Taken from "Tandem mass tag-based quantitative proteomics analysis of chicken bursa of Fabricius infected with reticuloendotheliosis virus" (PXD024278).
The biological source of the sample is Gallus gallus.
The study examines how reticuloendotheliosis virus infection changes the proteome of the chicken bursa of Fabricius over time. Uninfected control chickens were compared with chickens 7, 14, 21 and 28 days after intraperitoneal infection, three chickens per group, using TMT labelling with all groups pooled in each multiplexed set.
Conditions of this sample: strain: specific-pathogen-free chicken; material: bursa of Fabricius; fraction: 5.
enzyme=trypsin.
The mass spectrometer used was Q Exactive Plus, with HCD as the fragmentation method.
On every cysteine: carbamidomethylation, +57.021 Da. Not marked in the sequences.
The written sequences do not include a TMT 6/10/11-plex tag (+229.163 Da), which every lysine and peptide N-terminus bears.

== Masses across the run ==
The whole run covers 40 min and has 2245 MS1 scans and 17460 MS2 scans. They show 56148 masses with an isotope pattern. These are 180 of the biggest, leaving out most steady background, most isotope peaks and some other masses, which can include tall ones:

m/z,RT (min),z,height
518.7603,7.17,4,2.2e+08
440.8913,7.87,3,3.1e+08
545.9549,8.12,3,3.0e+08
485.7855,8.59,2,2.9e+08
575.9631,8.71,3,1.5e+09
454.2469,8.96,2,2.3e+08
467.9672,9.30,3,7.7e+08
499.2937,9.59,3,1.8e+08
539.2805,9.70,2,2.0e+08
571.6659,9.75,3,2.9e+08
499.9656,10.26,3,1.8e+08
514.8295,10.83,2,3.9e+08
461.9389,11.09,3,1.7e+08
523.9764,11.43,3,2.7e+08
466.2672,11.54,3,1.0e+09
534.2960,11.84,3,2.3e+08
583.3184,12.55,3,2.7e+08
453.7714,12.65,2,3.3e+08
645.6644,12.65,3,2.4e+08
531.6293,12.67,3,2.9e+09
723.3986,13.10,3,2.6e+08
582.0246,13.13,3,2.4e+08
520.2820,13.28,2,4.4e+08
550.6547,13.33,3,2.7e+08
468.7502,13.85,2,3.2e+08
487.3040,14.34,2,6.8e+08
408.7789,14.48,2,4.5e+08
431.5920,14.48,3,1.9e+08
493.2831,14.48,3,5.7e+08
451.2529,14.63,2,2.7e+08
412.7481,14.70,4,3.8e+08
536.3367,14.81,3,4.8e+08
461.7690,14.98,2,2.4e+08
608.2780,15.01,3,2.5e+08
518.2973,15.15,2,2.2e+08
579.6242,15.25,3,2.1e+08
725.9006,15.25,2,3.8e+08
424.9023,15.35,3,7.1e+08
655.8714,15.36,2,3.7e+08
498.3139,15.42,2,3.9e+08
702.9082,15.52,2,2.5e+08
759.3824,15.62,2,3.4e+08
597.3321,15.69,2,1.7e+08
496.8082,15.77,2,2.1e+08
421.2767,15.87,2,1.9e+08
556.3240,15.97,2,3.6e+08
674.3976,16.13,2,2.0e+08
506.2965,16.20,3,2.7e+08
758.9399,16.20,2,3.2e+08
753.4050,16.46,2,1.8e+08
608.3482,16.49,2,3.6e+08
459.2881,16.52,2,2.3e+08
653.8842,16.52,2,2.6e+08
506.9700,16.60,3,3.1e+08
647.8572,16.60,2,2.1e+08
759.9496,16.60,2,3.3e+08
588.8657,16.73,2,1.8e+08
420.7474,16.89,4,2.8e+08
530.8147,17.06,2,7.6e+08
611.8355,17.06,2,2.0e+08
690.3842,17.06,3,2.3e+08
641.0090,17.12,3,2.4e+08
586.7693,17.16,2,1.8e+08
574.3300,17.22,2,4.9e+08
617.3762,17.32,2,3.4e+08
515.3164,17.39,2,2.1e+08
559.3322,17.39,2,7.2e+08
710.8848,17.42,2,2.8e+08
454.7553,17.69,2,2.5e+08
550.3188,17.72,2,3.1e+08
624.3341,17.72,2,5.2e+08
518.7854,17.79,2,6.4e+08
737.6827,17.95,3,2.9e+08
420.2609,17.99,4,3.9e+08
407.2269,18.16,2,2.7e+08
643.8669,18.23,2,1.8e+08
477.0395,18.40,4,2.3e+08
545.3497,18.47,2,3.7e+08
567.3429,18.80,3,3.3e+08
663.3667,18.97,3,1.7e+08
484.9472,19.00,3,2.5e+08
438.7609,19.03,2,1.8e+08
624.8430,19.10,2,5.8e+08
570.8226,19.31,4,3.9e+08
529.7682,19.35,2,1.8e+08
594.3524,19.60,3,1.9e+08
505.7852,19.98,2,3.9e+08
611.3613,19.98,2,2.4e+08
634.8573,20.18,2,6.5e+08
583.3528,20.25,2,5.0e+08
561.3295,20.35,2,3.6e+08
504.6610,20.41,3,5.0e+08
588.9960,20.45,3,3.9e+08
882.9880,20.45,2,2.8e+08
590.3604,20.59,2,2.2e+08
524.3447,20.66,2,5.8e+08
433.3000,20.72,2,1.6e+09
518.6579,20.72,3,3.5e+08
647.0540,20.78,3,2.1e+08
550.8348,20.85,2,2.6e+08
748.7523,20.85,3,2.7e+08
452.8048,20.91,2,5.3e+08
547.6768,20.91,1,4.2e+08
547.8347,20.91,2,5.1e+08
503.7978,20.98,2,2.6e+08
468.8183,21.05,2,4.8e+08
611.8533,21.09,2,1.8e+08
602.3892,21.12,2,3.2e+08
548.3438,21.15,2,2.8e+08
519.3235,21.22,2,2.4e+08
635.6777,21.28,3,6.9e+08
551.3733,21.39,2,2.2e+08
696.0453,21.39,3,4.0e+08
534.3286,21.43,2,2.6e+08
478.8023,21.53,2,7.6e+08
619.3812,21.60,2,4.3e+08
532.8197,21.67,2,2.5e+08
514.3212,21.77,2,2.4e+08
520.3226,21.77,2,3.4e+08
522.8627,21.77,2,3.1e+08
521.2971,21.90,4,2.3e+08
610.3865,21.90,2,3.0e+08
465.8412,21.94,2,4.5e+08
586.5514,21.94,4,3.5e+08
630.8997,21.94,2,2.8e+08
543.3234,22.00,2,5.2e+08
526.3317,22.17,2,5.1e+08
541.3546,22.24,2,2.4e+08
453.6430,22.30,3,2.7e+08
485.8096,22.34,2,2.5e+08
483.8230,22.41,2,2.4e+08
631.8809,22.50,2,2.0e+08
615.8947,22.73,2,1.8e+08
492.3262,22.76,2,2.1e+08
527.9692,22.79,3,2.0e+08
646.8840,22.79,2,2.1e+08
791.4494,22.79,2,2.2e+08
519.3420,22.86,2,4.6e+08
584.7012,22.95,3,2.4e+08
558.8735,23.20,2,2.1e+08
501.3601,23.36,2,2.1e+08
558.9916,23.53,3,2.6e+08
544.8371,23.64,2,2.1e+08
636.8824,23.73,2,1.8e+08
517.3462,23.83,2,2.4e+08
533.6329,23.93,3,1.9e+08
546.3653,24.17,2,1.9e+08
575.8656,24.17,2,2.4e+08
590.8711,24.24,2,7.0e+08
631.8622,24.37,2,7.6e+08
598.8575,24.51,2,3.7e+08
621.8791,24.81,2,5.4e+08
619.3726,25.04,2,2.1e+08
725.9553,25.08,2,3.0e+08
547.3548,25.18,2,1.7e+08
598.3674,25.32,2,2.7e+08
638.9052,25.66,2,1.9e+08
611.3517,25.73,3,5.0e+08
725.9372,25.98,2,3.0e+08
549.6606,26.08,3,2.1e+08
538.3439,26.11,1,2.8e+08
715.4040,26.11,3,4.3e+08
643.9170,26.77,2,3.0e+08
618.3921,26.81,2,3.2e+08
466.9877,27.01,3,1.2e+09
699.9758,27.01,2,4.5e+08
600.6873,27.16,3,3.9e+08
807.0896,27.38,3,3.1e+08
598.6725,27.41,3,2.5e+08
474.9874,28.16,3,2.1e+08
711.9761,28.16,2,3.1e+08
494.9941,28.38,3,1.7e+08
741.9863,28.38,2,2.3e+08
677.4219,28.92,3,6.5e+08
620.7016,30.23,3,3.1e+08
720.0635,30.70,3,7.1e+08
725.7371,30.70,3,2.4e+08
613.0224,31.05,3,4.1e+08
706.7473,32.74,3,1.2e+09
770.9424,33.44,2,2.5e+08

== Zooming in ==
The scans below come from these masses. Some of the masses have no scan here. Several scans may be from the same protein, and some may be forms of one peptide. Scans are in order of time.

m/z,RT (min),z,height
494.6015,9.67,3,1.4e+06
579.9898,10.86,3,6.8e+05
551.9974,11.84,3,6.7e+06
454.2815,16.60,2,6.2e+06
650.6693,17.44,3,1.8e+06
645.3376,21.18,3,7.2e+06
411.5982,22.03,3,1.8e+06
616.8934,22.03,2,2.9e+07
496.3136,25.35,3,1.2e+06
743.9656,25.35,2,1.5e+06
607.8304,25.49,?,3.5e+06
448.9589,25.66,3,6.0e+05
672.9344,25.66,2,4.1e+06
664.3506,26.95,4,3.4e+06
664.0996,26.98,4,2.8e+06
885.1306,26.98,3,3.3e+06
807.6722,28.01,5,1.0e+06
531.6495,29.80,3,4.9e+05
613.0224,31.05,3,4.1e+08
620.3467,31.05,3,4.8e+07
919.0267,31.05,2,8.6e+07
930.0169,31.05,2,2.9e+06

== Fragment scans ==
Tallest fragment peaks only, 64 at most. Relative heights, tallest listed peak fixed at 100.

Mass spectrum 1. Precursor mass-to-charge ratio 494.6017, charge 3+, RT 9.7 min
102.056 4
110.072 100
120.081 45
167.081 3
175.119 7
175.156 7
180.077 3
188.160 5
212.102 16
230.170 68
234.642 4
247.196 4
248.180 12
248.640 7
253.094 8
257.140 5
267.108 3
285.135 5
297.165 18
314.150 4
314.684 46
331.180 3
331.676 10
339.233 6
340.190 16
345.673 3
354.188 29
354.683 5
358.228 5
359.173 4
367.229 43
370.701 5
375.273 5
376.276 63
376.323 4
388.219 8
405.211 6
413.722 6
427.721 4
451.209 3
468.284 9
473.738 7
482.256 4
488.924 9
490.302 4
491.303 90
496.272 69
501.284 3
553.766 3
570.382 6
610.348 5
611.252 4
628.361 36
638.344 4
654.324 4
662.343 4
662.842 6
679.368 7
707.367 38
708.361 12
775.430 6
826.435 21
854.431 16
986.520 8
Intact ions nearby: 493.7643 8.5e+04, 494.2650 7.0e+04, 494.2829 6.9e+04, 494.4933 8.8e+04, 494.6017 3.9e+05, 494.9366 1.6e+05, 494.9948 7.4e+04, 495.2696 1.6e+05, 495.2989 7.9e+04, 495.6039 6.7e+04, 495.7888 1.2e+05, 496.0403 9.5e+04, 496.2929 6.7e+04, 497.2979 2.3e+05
Interpretation: HEPNFHDK
Confidence in the match: secure
Annotated peaks: 376.28 [y_1+] | 491.30 [y_2+] | 628.36 [y_3+] | 314.68 [y_3++] | 775.43 [y_4+] | 388.22 [y_4++] | 986.52 [y_6+] | 367.23 [b_1+] | 496.27 [b_2+] | 248.64 [b_2++] | 297.17 [b_3++] | 707.37 [b_4+] | 354.19 [b_4++] | 854.43 [b_5+] | 427.72 [b_5++] | 553.77 [b_7++] | 610.35 [y_3-H2O+] | 345.67 [b_4-NH3++] | 339.23 [a_1+] | 679.37 [a_4+] | 826.44 [a_5+] | 488.92 [prec-NH3+++] | 212.10 [int(PN)] | 253.09 [int(HD)] | 257.14 [int(FH-CO)] | 285.14 [int(FH)] | 359.17 [int(PNF)] | 102.06 [imm. E] | 110.07 [imm. H] | 120.08 [imm. F] | 230.17 [cleaved tag]

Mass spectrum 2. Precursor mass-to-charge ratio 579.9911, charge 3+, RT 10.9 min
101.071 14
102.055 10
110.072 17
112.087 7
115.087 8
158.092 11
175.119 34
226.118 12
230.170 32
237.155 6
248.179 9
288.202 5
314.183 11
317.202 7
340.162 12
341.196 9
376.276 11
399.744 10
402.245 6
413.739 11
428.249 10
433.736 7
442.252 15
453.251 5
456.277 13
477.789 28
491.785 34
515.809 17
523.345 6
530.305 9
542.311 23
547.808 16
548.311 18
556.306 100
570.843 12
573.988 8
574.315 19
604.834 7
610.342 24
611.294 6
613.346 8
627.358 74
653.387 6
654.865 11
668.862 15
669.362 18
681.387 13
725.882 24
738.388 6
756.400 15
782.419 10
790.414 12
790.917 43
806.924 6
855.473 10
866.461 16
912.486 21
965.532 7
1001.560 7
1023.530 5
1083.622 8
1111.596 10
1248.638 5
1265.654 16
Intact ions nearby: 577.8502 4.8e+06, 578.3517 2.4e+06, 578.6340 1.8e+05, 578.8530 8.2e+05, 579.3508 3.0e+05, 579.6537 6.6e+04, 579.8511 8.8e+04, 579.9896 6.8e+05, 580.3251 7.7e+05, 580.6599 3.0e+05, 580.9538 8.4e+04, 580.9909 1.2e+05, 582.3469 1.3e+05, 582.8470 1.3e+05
Interpretation: SRPGAQGVEPQNLR
Confidence in the match: secure
Annotated peaks: 175.12 [y_1+] | 288.20 [y_2+] | 402.25 [y_3+] | 530.31 [y_4+] | 627.36 [y_5+] | 314.18 [y_5++] | 756.40 [y_6+] | 855.47 [y_7+] | 912.49 [y_8+] | 1265.65 [y_12+] | 317.20 [b_1+] | 237.16 [b_2++] | 413.74 [b_6++] | 442.25 [b_7++] | 491.79 [b_8++] | 1111.60 [b_9+] | 556.31 [b_9++] | 604.83 [b_10++] | 668.86 [b_11++] | 725.88 [b_12++] | 782.42 [b_13++] | 158.09 [y_1-NH3+] | 738.39 [y_6-H2O+] | 1023.53 [y_9-NH3+] | 1248.64 [y_12-NH3+] | 456.28 [b_2-NH3+] | 610.34 [b_4-NH3+] | 681.39 [b_5-NH3+] | 341.20 [b_5-NH3++] | 866.46 [b_7-NH3+] | 433.74 [b_7-NH3++] | 965.53 [b_8-NH3+] | 573.99 [prec-H2O+++] | 574.32 [prec-NH3+++] | 226.12 [int(PQ)] | 340.16 [int(PQN)] | 101.07 [imm. Q] | 102.06 [imm. E] | 112.09 [imm. R-NH3] | 230.17 [cleaved tag] | 669.36 [b_11++ isotope]

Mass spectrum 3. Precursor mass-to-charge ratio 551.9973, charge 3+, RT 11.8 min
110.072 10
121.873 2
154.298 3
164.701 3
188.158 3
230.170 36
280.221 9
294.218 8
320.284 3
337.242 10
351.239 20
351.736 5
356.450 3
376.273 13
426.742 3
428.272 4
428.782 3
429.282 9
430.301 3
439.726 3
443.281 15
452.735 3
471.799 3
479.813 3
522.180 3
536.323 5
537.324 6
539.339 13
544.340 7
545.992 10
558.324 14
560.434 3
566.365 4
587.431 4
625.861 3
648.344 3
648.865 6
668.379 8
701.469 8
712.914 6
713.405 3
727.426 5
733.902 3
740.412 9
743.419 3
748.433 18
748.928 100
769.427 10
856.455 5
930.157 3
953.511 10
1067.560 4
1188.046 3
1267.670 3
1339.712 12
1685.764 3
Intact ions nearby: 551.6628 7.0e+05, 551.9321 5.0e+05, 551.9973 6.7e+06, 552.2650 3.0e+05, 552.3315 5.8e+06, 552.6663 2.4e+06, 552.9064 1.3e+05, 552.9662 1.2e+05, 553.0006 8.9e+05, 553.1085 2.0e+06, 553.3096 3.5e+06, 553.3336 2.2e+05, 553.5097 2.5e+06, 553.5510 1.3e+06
Interpretation: KNPSTEYK
Confidence in the match: secure
Annotated peaks: 376.27 [y_1+] | 539.34 [y_2+] | 668.38 [y_3+] | 769.43 [y_4+] | 856.46 [y_5+] | 953.51 [y_6+] | 1067.56 [y_7+] | 587.43 [b_1+] | 294.22 [b_1++] | 701.47 [b_2+] | 351.24 [b_2++] | 443.28 [b_4++] | 558.32 [b_6++] | 545.99 [prec-H2O+++] | 230.17 [cleaved tag]

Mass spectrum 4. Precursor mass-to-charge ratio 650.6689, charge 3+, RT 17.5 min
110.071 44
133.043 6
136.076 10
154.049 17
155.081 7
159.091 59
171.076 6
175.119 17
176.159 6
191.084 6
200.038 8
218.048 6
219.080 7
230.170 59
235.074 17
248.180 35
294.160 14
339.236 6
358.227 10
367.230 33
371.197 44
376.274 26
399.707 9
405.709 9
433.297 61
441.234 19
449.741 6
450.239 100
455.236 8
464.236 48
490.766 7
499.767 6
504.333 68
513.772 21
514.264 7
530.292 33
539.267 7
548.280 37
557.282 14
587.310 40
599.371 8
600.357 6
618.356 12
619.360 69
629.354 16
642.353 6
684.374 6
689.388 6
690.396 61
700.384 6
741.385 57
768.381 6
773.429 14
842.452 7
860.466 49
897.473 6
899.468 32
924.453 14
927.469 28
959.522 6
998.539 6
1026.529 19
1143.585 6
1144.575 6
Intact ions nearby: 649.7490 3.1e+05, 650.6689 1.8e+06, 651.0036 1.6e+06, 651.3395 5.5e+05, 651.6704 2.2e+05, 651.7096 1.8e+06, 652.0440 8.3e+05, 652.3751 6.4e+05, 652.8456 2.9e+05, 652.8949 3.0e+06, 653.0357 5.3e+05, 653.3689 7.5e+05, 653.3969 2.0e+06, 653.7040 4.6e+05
Interpretation: HYGPGWVSM[+15.9949]AN[+0.9840]AGK
Confidence in the match: secure
Annotated peaks: 376.27 [y_1+] | 433.30 [y_2+] | 504.33 [y_3+] | 619.36 [y_4+] | 690.40 [y_5+] | 924.45 [y_7+] | 367.23 [b_1+] | 530.29 [b_2+] | 587.31 [b_3+] | 294.16 [b_3++] | 684.37 [b_4+] | 741.39 [b_5+] | 371.20 [b_5++] | 927.47 [b_6+] | 464.24 [b_6++] | 1026.53 [b_7+] | 513.77 [b_7++] | 557.28 [b_8++] | 773.43 [y_6-CH4SO+] | 860.47 [y_7-CH4SO+] | 455.24 [b_6-H2O++] | 548.28 [b_8-H2O++] | 339.24 [a_1+] | 899.47 [a_6+] | 998.54 [a_7+] | 155.08 [int(GP)] | 191.08 [int(M[+15.9949]A-CO)] | 219.08 [int(M[+15.9949]A)] | 235.07 [int(SM[+15.9949])] | 110.07 [imm. H] | 136.08 [imm. Y] | 159.09 [imm. W] | 230.17 [cleaved tag]

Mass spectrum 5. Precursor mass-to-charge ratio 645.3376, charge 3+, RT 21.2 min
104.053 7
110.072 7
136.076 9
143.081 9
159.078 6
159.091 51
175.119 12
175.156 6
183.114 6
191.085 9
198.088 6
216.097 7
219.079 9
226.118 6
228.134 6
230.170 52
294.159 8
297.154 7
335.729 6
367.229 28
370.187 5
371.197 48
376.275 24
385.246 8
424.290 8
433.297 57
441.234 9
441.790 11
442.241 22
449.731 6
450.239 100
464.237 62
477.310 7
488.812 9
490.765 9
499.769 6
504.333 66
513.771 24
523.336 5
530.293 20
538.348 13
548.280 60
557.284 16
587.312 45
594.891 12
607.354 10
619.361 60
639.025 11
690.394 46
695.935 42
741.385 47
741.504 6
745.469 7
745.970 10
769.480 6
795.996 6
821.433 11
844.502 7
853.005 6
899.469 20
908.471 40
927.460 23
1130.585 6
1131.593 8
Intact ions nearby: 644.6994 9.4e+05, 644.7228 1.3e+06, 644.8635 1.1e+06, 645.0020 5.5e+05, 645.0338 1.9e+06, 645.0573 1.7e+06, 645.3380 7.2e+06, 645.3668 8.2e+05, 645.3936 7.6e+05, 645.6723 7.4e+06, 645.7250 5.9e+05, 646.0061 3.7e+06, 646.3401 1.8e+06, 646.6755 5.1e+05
Relative to scan 4, the neutral mass is about 15.99 Da lighter. Shared peaks include that scan's b_6++, b_7++, b_8++, y_1+, y_2+, y_3+, y_4+ and y_5+. Moved by the same mass: scan 4's y_7+ to 908.47.
Interpretation: HYGPGWVSMAN[+0.9840]AGK
Confidence in the match: secure
Annotated peaks: 376.28 [y_1+] | 433.30 [y_2+] | 504.33 [y_3+] | 619.36 [y_4+] | 690.39 [y_5+] | 821.43 [y_6+] | 908.47 [y_7+] | 367.23 [b_1+] | 530.29 [b_2+] | 587.31 [b_3+] | 294.16 [b_3++] | 741.39 [b_5+] | 371.20 [b_5++] | 927.46 [b_6+] | 464.24 [b_6++] | 513.77 [b_7++] | 557.28 [b_8++] | 548.28 [b_8-H2O++] | 899.47 [a_6+] | 191.09 [int(SM-CO)] | 219.08 [int(SM)] | 104.05 [imm. M] | 110.07 [imm. H] | 136.08 [imm. Y] | 159.09 [imm. W] | 230.17 [cleaved tag]

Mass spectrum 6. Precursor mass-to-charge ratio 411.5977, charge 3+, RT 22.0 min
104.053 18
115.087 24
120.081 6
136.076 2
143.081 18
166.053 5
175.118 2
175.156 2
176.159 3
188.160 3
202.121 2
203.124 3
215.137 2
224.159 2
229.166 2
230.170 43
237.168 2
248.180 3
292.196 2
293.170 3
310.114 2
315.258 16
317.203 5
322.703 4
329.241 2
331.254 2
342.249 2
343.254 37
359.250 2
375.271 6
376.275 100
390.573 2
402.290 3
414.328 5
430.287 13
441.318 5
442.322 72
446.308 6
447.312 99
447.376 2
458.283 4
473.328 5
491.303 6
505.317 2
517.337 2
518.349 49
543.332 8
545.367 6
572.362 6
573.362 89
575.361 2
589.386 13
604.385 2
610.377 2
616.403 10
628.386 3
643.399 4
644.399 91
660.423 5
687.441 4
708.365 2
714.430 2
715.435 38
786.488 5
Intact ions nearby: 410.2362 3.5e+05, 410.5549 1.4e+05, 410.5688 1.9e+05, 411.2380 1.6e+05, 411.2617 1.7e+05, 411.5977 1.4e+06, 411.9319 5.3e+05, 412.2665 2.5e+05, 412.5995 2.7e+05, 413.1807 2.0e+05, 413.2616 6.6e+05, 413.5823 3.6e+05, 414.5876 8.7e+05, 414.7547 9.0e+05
Interpretation: IVMAAAAK
Confidence in the match: secure
Annotated peaks: 376.28 [y_1+] | 447.31 [y_2+] | 224.16 [y_2++] | 518.35 [y_3+] | 589.39 [y_4+] | 660.42 [y_5+] | 343.25 [b_1+] | 442.32 [b_2+] | 573.36 [b_3+] | 644.40 [b_4+] | 715.44 [b_5+] | 359.25 [y_1-NH3+] | 430.29 [y_2-NH3+] | 572.36 [y_4-NH3+] | 643.40 [y_5-NH3+] | 315.26 [a_1+] | 414.33 [a_2+] | 545.37 [a_3+] | 616.40 [a_4+] | 687.44 [a_5+] | 115.09 [int(AA-CO)] | 143.08 [int(AA)] | 104.05 [imm. M] | 230.17 [cleaved tag]

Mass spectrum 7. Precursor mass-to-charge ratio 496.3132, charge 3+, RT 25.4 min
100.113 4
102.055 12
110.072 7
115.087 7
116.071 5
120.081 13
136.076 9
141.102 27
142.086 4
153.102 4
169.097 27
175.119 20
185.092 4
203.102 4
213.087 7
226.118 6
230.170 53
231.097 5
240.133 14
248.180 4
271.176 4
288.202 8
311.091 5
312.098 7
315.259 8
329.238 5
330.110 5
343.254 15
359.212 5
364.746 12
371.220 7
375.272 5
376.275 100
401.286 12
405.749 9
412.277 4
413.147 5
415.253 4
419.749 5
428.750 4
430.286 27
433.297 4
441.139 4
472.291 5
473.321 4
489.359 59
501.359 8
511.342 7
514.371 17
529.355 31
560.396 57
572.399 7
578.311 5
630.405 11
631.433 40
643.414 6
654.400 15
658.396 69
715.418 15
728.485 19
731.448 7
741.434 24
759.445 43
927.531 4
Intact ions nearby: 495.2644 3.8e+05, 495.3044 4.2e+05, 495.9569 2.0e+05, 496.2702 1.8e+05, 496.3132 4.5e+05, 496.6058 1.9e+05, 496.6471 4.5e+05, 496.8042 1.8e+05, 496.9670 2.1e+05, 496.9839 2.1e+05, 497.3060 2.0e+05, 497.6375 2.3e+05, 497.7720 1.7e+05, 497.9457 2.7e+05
Interpretation: ISVETPAALK
Confidence in the match: secure
Annotated peaks: 376.28 [y_1+] | 489.36 [y_2+] | 560.40 [y_3+] | 631.43 [y_4+] | 728.49 [y_5+] | 364.75 [y_5++] | 343.25 [b_1+] | 430.29 [b_2+] | 529.36 [b_3+] | 658.40 [b_4+] | 759.45 [b_5+] | 927.53 [b_7+] | 412.28 [b_2-H2O+] | 511.34 [b_3-H2O+] | 741.43 [b_5-H2O+] | 315.26 [a_1+] | 501.36 [a_3+] | 630.41 [a_4+] | 731.45 [a_5+] | 141.10 [int(PA-CO)] | 169.10 [int(PA)] | 203.10 [int(ET-CO)] | 213.09 [int(ET-H2O)] | 231.10 [int(ET)] | 240.13 [int(PAA)] | 102.06 [imm. E] | 230.17 [cleaved tag]

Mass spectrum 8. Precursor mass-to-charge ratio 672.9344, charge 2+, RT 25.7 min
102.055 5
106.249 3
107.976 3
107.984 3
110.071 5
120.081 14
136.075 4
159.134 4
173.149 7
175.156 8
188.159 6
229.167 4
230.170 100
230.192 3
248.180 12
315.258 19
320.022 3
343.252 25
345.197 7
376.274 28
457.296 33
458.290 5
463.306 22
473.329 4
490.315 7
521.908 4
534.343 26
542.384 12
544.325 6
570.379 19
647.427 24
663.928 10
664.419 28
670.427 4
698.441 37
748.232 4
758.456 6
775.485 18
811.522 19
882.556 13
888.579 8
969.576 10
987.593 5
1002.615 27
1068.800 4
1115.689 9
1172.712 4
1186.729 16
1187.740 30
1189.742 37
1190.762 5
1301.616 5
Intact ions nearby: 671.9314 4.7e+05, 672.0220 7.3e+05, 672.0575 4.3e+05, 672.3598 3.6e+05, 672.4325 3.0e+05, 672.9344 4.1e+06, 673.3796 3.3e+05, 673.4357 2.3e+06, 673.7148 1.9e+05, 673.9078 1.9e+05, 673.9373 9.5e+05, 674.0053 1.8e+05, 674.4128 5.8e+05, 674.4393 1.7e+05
Interpretation: LNLQLASK
Confidence in the match: secure
Annotated peaks: 376.27 [y_1+] | 463.31 [y_2+] | 534.34 [y_3+] | 647.43 [y_4+] | 775.49 [y_5+] | 1002.62 [y_7+] | 343.25 [b_1+] | 457.30 [b_2+] | 570.38 [b_3+] | 698.44 [b_4+] | 811.52 [b_5+] | 882.56 [b_6+] | 758.46 [y_5-NH3+] | 315.26 [a_1+] | 542.38 [a_3+] | 663.93 [prec-H2O++] | 664.42 [prec-NH3++] | 230.17 [cleaved tag]

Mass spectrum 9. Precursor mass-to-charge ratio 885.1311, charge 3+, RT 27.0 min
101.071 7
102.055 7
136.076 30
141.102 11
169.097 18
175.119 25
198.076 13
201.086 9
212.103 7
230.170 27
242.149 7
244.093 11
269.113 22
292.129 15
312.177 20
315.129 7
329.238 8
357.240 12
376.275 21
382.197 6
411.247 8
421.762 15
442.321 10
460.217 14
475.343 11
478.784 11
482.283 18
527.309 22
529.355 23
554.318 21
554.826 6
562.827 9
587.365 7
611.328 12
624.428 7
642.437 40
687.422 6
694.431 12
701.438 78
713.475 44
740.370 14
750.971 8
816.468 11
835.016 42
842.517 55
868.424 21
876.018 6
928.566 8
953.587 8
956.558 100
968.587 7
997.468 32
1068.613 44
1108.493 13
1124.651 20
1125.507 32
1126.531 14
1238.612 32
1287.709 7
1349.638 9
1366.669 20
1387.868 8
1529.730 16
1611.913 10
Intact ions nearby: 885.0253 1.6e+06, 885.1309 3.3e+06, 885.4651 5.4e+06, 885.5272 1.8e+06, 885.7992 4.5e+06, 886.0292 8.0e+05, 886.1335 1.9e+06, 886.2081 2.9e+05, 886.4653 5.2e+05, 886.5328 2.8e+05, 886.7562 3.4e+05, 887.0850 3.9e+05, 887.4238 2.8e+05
Interpretation: VLSIAENPAYQLQEQEEAVHR
Confidence in the match: secure
Annotated peaks: 175.12 [y_1+] | 312.18 [y_2+] | 411.25 [y_3+] | 482.28 [y_4+] | 611.33 [y_5+] | 740.37 [y_6+] | 868.42 [y_7+] | 997.47 [y_8+] | 1238.61 [y_10+] | 1366.67 [y_11+] | 1529.73 [y_12+] | 329.24 [b_1+] | 442.32 [b_2+] | 529.36 [b_3+] | 642.44 [b_4+] | 713.48 [b_5+] | 842.52 [b_6+] | 956.56 [b_7+] | 1124.65 [b_9+] | 1287.71 [b_10+] | 1108.49 [y_9-NH3+] | 1349.64 [y_11-NH3+] | 624.43 [b_4-H2O+] | 928.57 [a_7+] | 141.10 [int(PA-CO)] | 169.10 [int(PA)] | 201.09 [int(AE)] | 212.10 [int(NP)] | 242.15 [int(QL)] | 244.09 [int(EN)] | 292.13 [int(YQ)] | 315.13 [int(AEN)] | 460.22 [int(PAYQ)] | 101.07 [imm. Q] | 102.06 [imm. E] | 136.08 [imm. Y] | 230.17 [cleaved tag]

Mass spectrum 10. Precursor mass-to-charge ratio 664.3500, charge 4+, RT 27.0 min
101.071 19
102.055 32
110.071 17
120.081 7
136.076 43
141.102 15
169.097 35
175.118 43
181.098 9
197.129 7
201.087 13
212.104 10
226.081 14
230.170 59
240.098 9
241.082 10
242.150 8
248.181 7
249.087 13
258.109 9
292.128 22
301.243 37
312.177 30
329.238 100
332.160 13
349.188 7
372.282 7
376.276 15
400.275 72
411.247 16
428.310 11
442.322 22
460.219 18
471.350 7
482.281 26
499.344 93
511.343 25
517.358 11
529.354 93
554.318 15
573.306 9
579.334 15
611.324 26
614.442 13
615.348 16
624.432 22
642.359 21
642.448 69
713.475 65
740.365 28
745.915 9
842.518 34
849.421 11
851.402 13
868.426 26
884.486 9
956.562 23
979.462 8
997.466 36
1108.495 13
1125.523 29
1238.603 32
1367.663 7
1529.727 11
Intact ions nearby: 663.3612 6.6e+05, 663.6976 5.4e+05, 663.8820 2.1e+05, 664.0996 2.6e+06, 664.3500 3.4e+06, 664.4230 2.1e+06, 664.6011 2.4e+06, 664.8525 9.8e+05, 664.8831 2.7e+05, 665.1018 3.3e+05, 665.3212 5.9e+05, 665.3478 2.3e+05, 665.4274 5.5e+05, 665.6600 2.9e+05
Interpretation: VLSIAENPAYQLQEQEEAVHR picked at isotope +1
Confidence in the match: secure
Annotated peaks: 175.12 [y_1+] | 312.18 [y_2+] | 411.25 [y_3+] | 482.28 [y_4+] | 611.32 [y_5+] | 740.37 [y_6+] | 868.43 [y_7+] | 997.47 [y_8+] | 1125.52 [y_9+] | 1238.60 [y_10+] | 1529.73 [y_12+] | 849.42 [y_14++] | 329.24 [b_1+] | 442.32 [b_2+] | 529.35 [b_3+] | 713.48 [b_5+] | 842.52 [b_6+] | 956.56 [b_7+] | 851.40 [y_7-NH3+] | 979.46 [y_8-H2O+] | 1108.50 [y_9-NH3+] | 511.34 [b_3-H2O+] | 624.43 [b_4-H2O+] | 301.24 [a_1+] | 141.10 [int(PA-CO)] | 169.10 [int(PA)] | 201.09 [int(AE)] | 212.10 [int(NP)] | 240.10 [int(QE-H2O)] | 242.15 [int(QL)] | 258.11 [int(QE)] | 292.13 [int(YQ)] | 332.16 [int(PAY)] | 460.22 [int(PAYQ)] | 573.31 [int(PAYQL)] | 101.07 [imm. Q] | 102.06 [imm. E] | 110.07 [imm. H] | 136.08 [imm. Y] | 230.17 [cleaved tag]

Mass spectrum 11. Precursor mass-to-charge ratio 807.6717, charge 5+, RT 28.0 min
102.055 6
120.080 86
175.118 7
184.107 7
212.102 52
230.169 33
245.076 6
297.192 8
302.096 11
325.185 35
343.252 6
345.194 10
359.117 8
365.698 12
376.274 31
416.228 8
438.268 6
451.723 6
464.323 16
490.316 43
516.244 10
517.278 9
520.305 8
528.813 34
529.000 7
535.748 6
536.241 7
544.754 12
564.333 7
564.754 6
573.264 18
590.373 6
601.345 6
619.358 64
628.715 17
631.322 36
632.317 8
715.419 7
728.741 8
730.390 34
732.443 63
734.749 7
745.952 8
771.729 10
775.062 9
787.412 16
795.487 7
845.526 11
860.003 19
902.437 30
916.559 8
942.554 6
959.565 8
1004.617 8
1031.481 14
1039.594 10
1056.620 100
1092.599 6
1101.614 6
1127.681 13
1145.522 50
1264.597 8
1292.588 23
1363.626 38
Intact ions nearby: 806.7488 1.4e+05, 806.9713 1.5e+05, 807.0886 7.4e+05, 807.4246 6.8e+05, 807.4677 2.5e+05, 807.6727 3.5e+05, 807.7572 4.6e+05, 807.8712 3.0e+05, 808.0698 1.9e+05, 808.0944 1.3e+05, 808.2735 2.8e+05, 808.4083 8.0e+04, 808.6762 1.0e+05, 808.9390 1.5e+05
Interpretation: DKPLKDVTIADCGTIEVEKPFAIAKE picked at isotope +1
Confidence in the match: uncertain
Annotated peaks: 745.95 [y_9++] | 795.49 [y_10++] | 860.00 [y_11++] | 916.56 [y_12++] | 345.19 [b_1+] | 529.00 [b_8+++] | 590.37 [b_10+++] | 628.72 [b_11+++] | 1101.61 [b_14++] | 734.75 [b_14+++] | 1092.60 [b_14-H2O++] | 102.06 [imm. E] | 120.08 [imm. F] | 230.17 [cleaved tag]

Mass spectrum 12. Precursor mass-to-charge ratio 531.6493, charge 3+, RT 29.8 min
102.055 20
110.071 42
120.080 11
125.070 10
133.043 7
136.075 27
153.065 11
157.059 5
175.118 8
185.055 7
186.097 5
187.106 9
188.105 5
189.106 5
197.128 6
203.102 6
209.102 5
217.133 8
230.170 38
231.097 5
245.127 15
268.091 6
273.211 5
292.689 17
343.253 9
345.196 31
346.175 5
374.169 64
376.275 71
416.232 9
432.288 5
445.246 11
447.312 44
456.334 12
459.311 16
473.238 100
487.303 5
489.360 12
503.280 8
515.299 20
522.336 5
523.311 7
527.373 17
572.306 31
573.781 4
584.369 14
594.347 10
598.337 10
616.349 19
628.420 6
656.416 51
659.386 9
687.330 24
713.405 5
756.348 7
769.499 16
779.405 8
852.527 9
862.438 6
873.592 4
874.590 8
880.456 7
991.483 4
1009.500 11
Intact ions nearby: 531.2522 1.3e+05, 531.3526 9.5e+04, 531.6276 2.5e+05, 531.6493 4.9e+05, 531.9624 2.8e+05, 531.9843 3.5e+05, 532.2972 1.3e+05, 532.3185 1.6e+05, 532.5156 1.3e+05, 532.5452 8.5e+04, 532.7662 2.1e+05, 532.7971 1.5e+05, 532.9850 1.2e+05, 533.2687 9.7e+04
Interpretation: LLAELTEAM[+15.9949]K
Confidence in the match: secure
Annotated peaks: 376.28 [y_1+] | 523.31 [y_2+] | 594.35 [y_3+] | 343.25 [b_1+] | 456.33 [b_2+] | 527.37 [b_3+] | 656.42 [b_4+] | 769.50 [b_5+] | 459.31 [y_2-CH4SO+] | 659.39 [y_4-CH4SO+] | 628.42 [a_4+] | 102.06 [imm. E] | 230.17 [cleaved tag]
Likely co-fragmented peptide: DAVTYTEHAK (3+), giving 416.23 [b_2+] | 447.31 [y_2+] | 515.30 [b_3+] | 584.37 [y_3+] | 616.35 [b_4+] | 880.46 [b_6+] | 1009.50 [b_7+]

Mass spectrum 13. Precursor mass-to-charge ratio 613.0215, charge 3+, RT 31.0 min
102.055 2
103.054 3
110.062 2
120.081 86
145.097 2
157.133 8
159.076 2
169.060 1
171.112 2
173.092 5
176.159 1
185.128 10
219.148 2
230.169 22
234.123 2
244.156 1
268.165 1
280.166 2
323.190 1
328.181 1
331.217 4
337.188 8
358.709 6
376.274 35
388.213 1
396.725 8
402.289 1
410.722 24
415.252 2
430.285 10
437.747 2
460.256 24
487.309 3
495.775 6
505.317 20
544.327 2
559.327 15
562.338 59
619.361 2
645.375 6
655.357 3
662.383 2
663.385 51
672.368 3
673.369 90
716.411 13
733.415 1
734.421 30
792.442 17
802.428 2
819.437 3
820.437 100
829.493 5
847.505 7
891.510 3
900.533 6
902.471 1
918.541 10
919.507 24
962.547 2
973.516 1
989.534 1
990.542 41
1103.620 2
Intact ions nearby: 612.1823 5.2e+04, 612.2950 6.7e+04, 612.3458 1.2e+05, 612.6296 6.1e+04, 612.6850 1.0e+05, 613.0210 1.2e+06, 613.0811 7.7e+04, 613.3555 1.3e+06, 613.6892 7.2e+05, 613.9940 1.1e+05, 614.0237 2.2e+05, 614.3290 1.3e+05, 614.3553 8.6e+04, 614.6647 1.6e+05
Interpretation: TVENFVALATGEK
Confidence in the match: secure
Annotated peaks: 376.27 [y_1+] | 505.32 [y_2+] | 562.34 [y_3+] | 663.39 [y_4+] | 734.42 [y_5+] | 847.51 [y_6+] | 918.54 [y_7+] | 331.22 [b_1+] | 430.29 [b_2+] | 559.33 [b_3+] | 673.37 [b_4+] | 820.44 [b_5+] | 919.51 [b_6+] | 990.54 [b_7+] | 1103.62 [b_8+] | 487.31 [y_2-H2O+] | 244.16 [y_2-H2O++] | 544.33 [y_3-H2O+] | 645.38 [y_4-H2O+] | 323.19 [y_4-H2O++] | 716.41 [y_5-H2O+] | 358.71 [y_5-H2O++] | 829.49 [y_6-H2O+] | 415.25 [y_6-H2O++] | 900.53 [y_7-H2O+] | 655.36 [b_4-H2O+] | 802.43 [b_5-H2O+] | 902.47 [b_6-NH3+] | 973.52 [b_7-NH3+] | 402.29 [a_2+] | 792.44 [a_5+] | 891.51 [a_6+] | 962.55 [a_7+] | 145.10 [int(AT-CO)] | 157.13 [int(AL-CO)] | 159.08 [int(TG)] | 171.11 [int(VA)] | 173.09 [int(AT)] | 185.13 [int(AL)] | 102.06 [imm. E] | 120.08 [imm. F] | 230.17 [cleaved tag]

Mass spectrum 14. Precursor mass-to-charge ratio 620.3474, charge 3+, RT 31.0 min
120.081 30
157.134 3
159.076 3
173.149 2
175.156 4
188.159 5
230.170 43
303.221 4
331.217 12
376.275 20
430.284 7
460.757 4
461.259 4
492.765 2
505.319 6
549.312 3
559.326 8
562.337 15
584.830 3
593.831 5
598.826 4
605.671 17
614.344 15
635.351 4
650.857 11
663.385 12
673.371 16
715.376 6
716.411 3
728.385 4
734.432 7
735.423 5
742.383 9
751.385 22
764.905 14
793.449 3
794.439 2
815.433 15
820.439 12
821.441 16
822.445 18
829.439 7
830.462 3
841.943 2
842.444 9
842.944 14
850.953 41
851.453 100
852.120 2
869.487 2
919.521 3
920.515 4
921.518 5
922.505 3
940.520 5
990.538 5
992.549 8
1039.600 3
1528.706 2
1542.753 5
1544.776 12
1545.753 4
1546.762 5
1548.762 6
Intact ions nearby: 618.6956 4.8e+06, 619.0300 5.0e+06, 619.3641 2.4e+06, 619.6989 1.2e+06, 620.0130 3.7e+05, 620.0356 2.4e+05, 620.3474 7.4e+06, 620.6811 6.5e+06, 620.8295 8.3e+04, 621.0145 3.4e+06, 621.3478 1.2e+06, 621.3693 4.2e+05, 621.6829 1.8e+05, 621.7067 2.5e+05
Interpretation: none found

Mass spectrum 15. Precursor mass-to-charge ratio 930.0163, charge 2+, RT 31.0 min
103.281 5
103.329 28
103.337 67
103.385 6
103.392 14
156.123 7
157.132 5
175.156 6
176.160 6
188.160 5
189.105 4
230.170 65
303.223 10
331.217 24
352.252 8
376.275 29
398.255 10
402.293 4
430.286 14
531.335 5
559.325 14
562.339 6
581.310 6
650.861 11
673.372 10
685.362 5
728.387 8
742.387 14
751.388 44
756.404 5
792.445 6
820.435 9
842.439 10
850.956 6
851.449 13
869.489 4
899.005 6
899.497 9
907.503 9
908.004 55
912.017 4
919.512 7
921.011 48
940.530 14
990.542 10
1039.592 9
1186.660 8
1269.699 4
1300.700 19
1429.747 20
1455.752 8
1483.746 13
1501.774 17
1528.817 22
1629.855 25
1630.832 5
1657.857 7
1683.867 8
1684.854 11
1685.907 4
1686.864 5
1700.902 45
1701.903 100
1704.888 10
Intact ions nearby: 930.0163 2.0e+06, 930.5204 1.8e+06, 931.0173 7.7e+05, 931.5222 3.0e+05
Compared with scan 13, the neutral mass is about 21.98 Da heavier. Shared peaks include scan 13's b_1+, b_2+, b_3+, b_4+, b_5+, b_6+, b_7+ and y_1+. Moved by the same mass: that scan's y_4+ to 685.36, y_5+ to 756.40, y_6+ to 869.49, y_7+ to 940.53.
Interpretation: TVENFVALATGEK plus a sodium ion in place of a proton (+21.982 Da), site not determined
Confidence in the match: probable
Annotated peaks: 376.28 [y_1+] | 685.36 [y_4+] | 756.40 [y_5+] | 869.49 [y_6+] | 940.53 [y_7+] | 1039.59 [y_8+] | 1186.66 [y_9+] | 1300.70 [y_10+] | 650.86 [y_10++] | 1429.75 [y_11+] | 1528.82 [y_12+] | 331.22 [b_1+] | 430.29 [b_2+] | 559.33 [b_3+] | 673.37 [b_4+] | 820.44 [b_5+] | 919.51 [b_6+] | 990.54 [b_7+] | 1483.75 [b_12+] | 303.22 [a_1+] | 402.29 [a_2+] | 531.34 [a_3+] | 792.45 [a_5+] | 921.01 [prec-H2O++] | 230.17 [cleaved tag]

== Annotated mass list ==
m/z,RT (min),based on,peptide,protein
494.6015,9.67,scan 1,HEPNFHDK,COX7B
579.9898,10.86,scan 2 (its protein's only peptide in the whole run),SRPGAQGVEPQNLR,GATAD2B (rests on one peptide)
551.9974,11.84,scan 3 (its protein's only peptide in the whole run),KNPSTEYK,FOLH1 (rests on one peptide)
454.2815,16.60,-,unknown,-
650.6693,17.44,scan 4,HYGPGWVSM[+15.9949]AN[+0.9840]AGK,PPIB
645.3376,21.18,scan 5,HYGPGWVSMAN[+0.9840]AGK,PPIB
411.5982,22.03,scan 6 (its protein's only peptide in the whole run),IVMAAAAK,ALDH3A2 (rests on one peptide)
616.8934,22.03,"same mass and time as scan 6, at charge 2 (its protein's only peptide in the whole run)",IVMAAAAK,ALDH3A2 (rests on one peptide)
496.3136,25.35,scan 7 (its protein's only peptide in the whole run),ISVETPAALK,PLEKHO2 (rests on one peptide)
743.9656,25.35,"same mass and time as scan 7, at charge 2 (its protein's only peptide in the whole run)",ISVETPAALK,PLEKHO2 (rests on one peptide)
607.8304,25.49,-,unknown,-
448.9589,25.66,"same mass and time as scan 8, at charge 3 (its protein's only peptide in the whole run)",LNLQLASK,LYVE1 (rests on one peptide)
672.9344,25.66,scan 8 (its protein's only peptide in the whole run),LNLQLASK,LYVE1 (rests on one peptide)
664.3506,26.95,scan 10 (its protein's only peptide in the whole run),VLSIAENPAYQLQEQEEAVHR picked at isotope +1,MRPL37 (rests on one peptide)
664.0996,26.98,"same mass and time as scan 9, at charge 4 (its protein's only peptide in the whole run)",VLSIAENPAYQLQEQEEAVHR,MRPL37 (rests on one peptide)
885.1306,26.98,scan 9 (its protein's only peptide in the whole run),VLSIAENPAYQLQEQEEAVHR,MRPL37 (rests on one peptide)
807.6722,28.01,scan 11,DKPLKDVTIADCGTIEVEKPFAIAKE picked at isotope +1 (uncertain),"PPIB, if the peptide is right"
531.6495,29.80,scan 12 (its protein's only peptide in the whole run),LLAELTEAM[+15.9949]K,OPTN (rests on one peptide)
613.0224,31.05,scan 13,TVENFVALATGEK,PPIB
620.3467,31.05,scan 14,unknown,-
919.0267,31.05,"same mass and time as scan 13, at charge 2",TVENFVALATGEK,PPIB
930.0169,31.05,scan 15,TVENFVALATGEK + a sodium ion in place of a proton (+21.982 Da) (site open),PPIB

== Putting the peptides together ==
- Scans 4, 5, 13 and 15: 2 peptides of Peptidyl-prolyl cis-trans isomerase B (PPIB, P24367). These scans cover residues 63-75 and 123-136 of its 207 residues. Scan 11 may belong here too.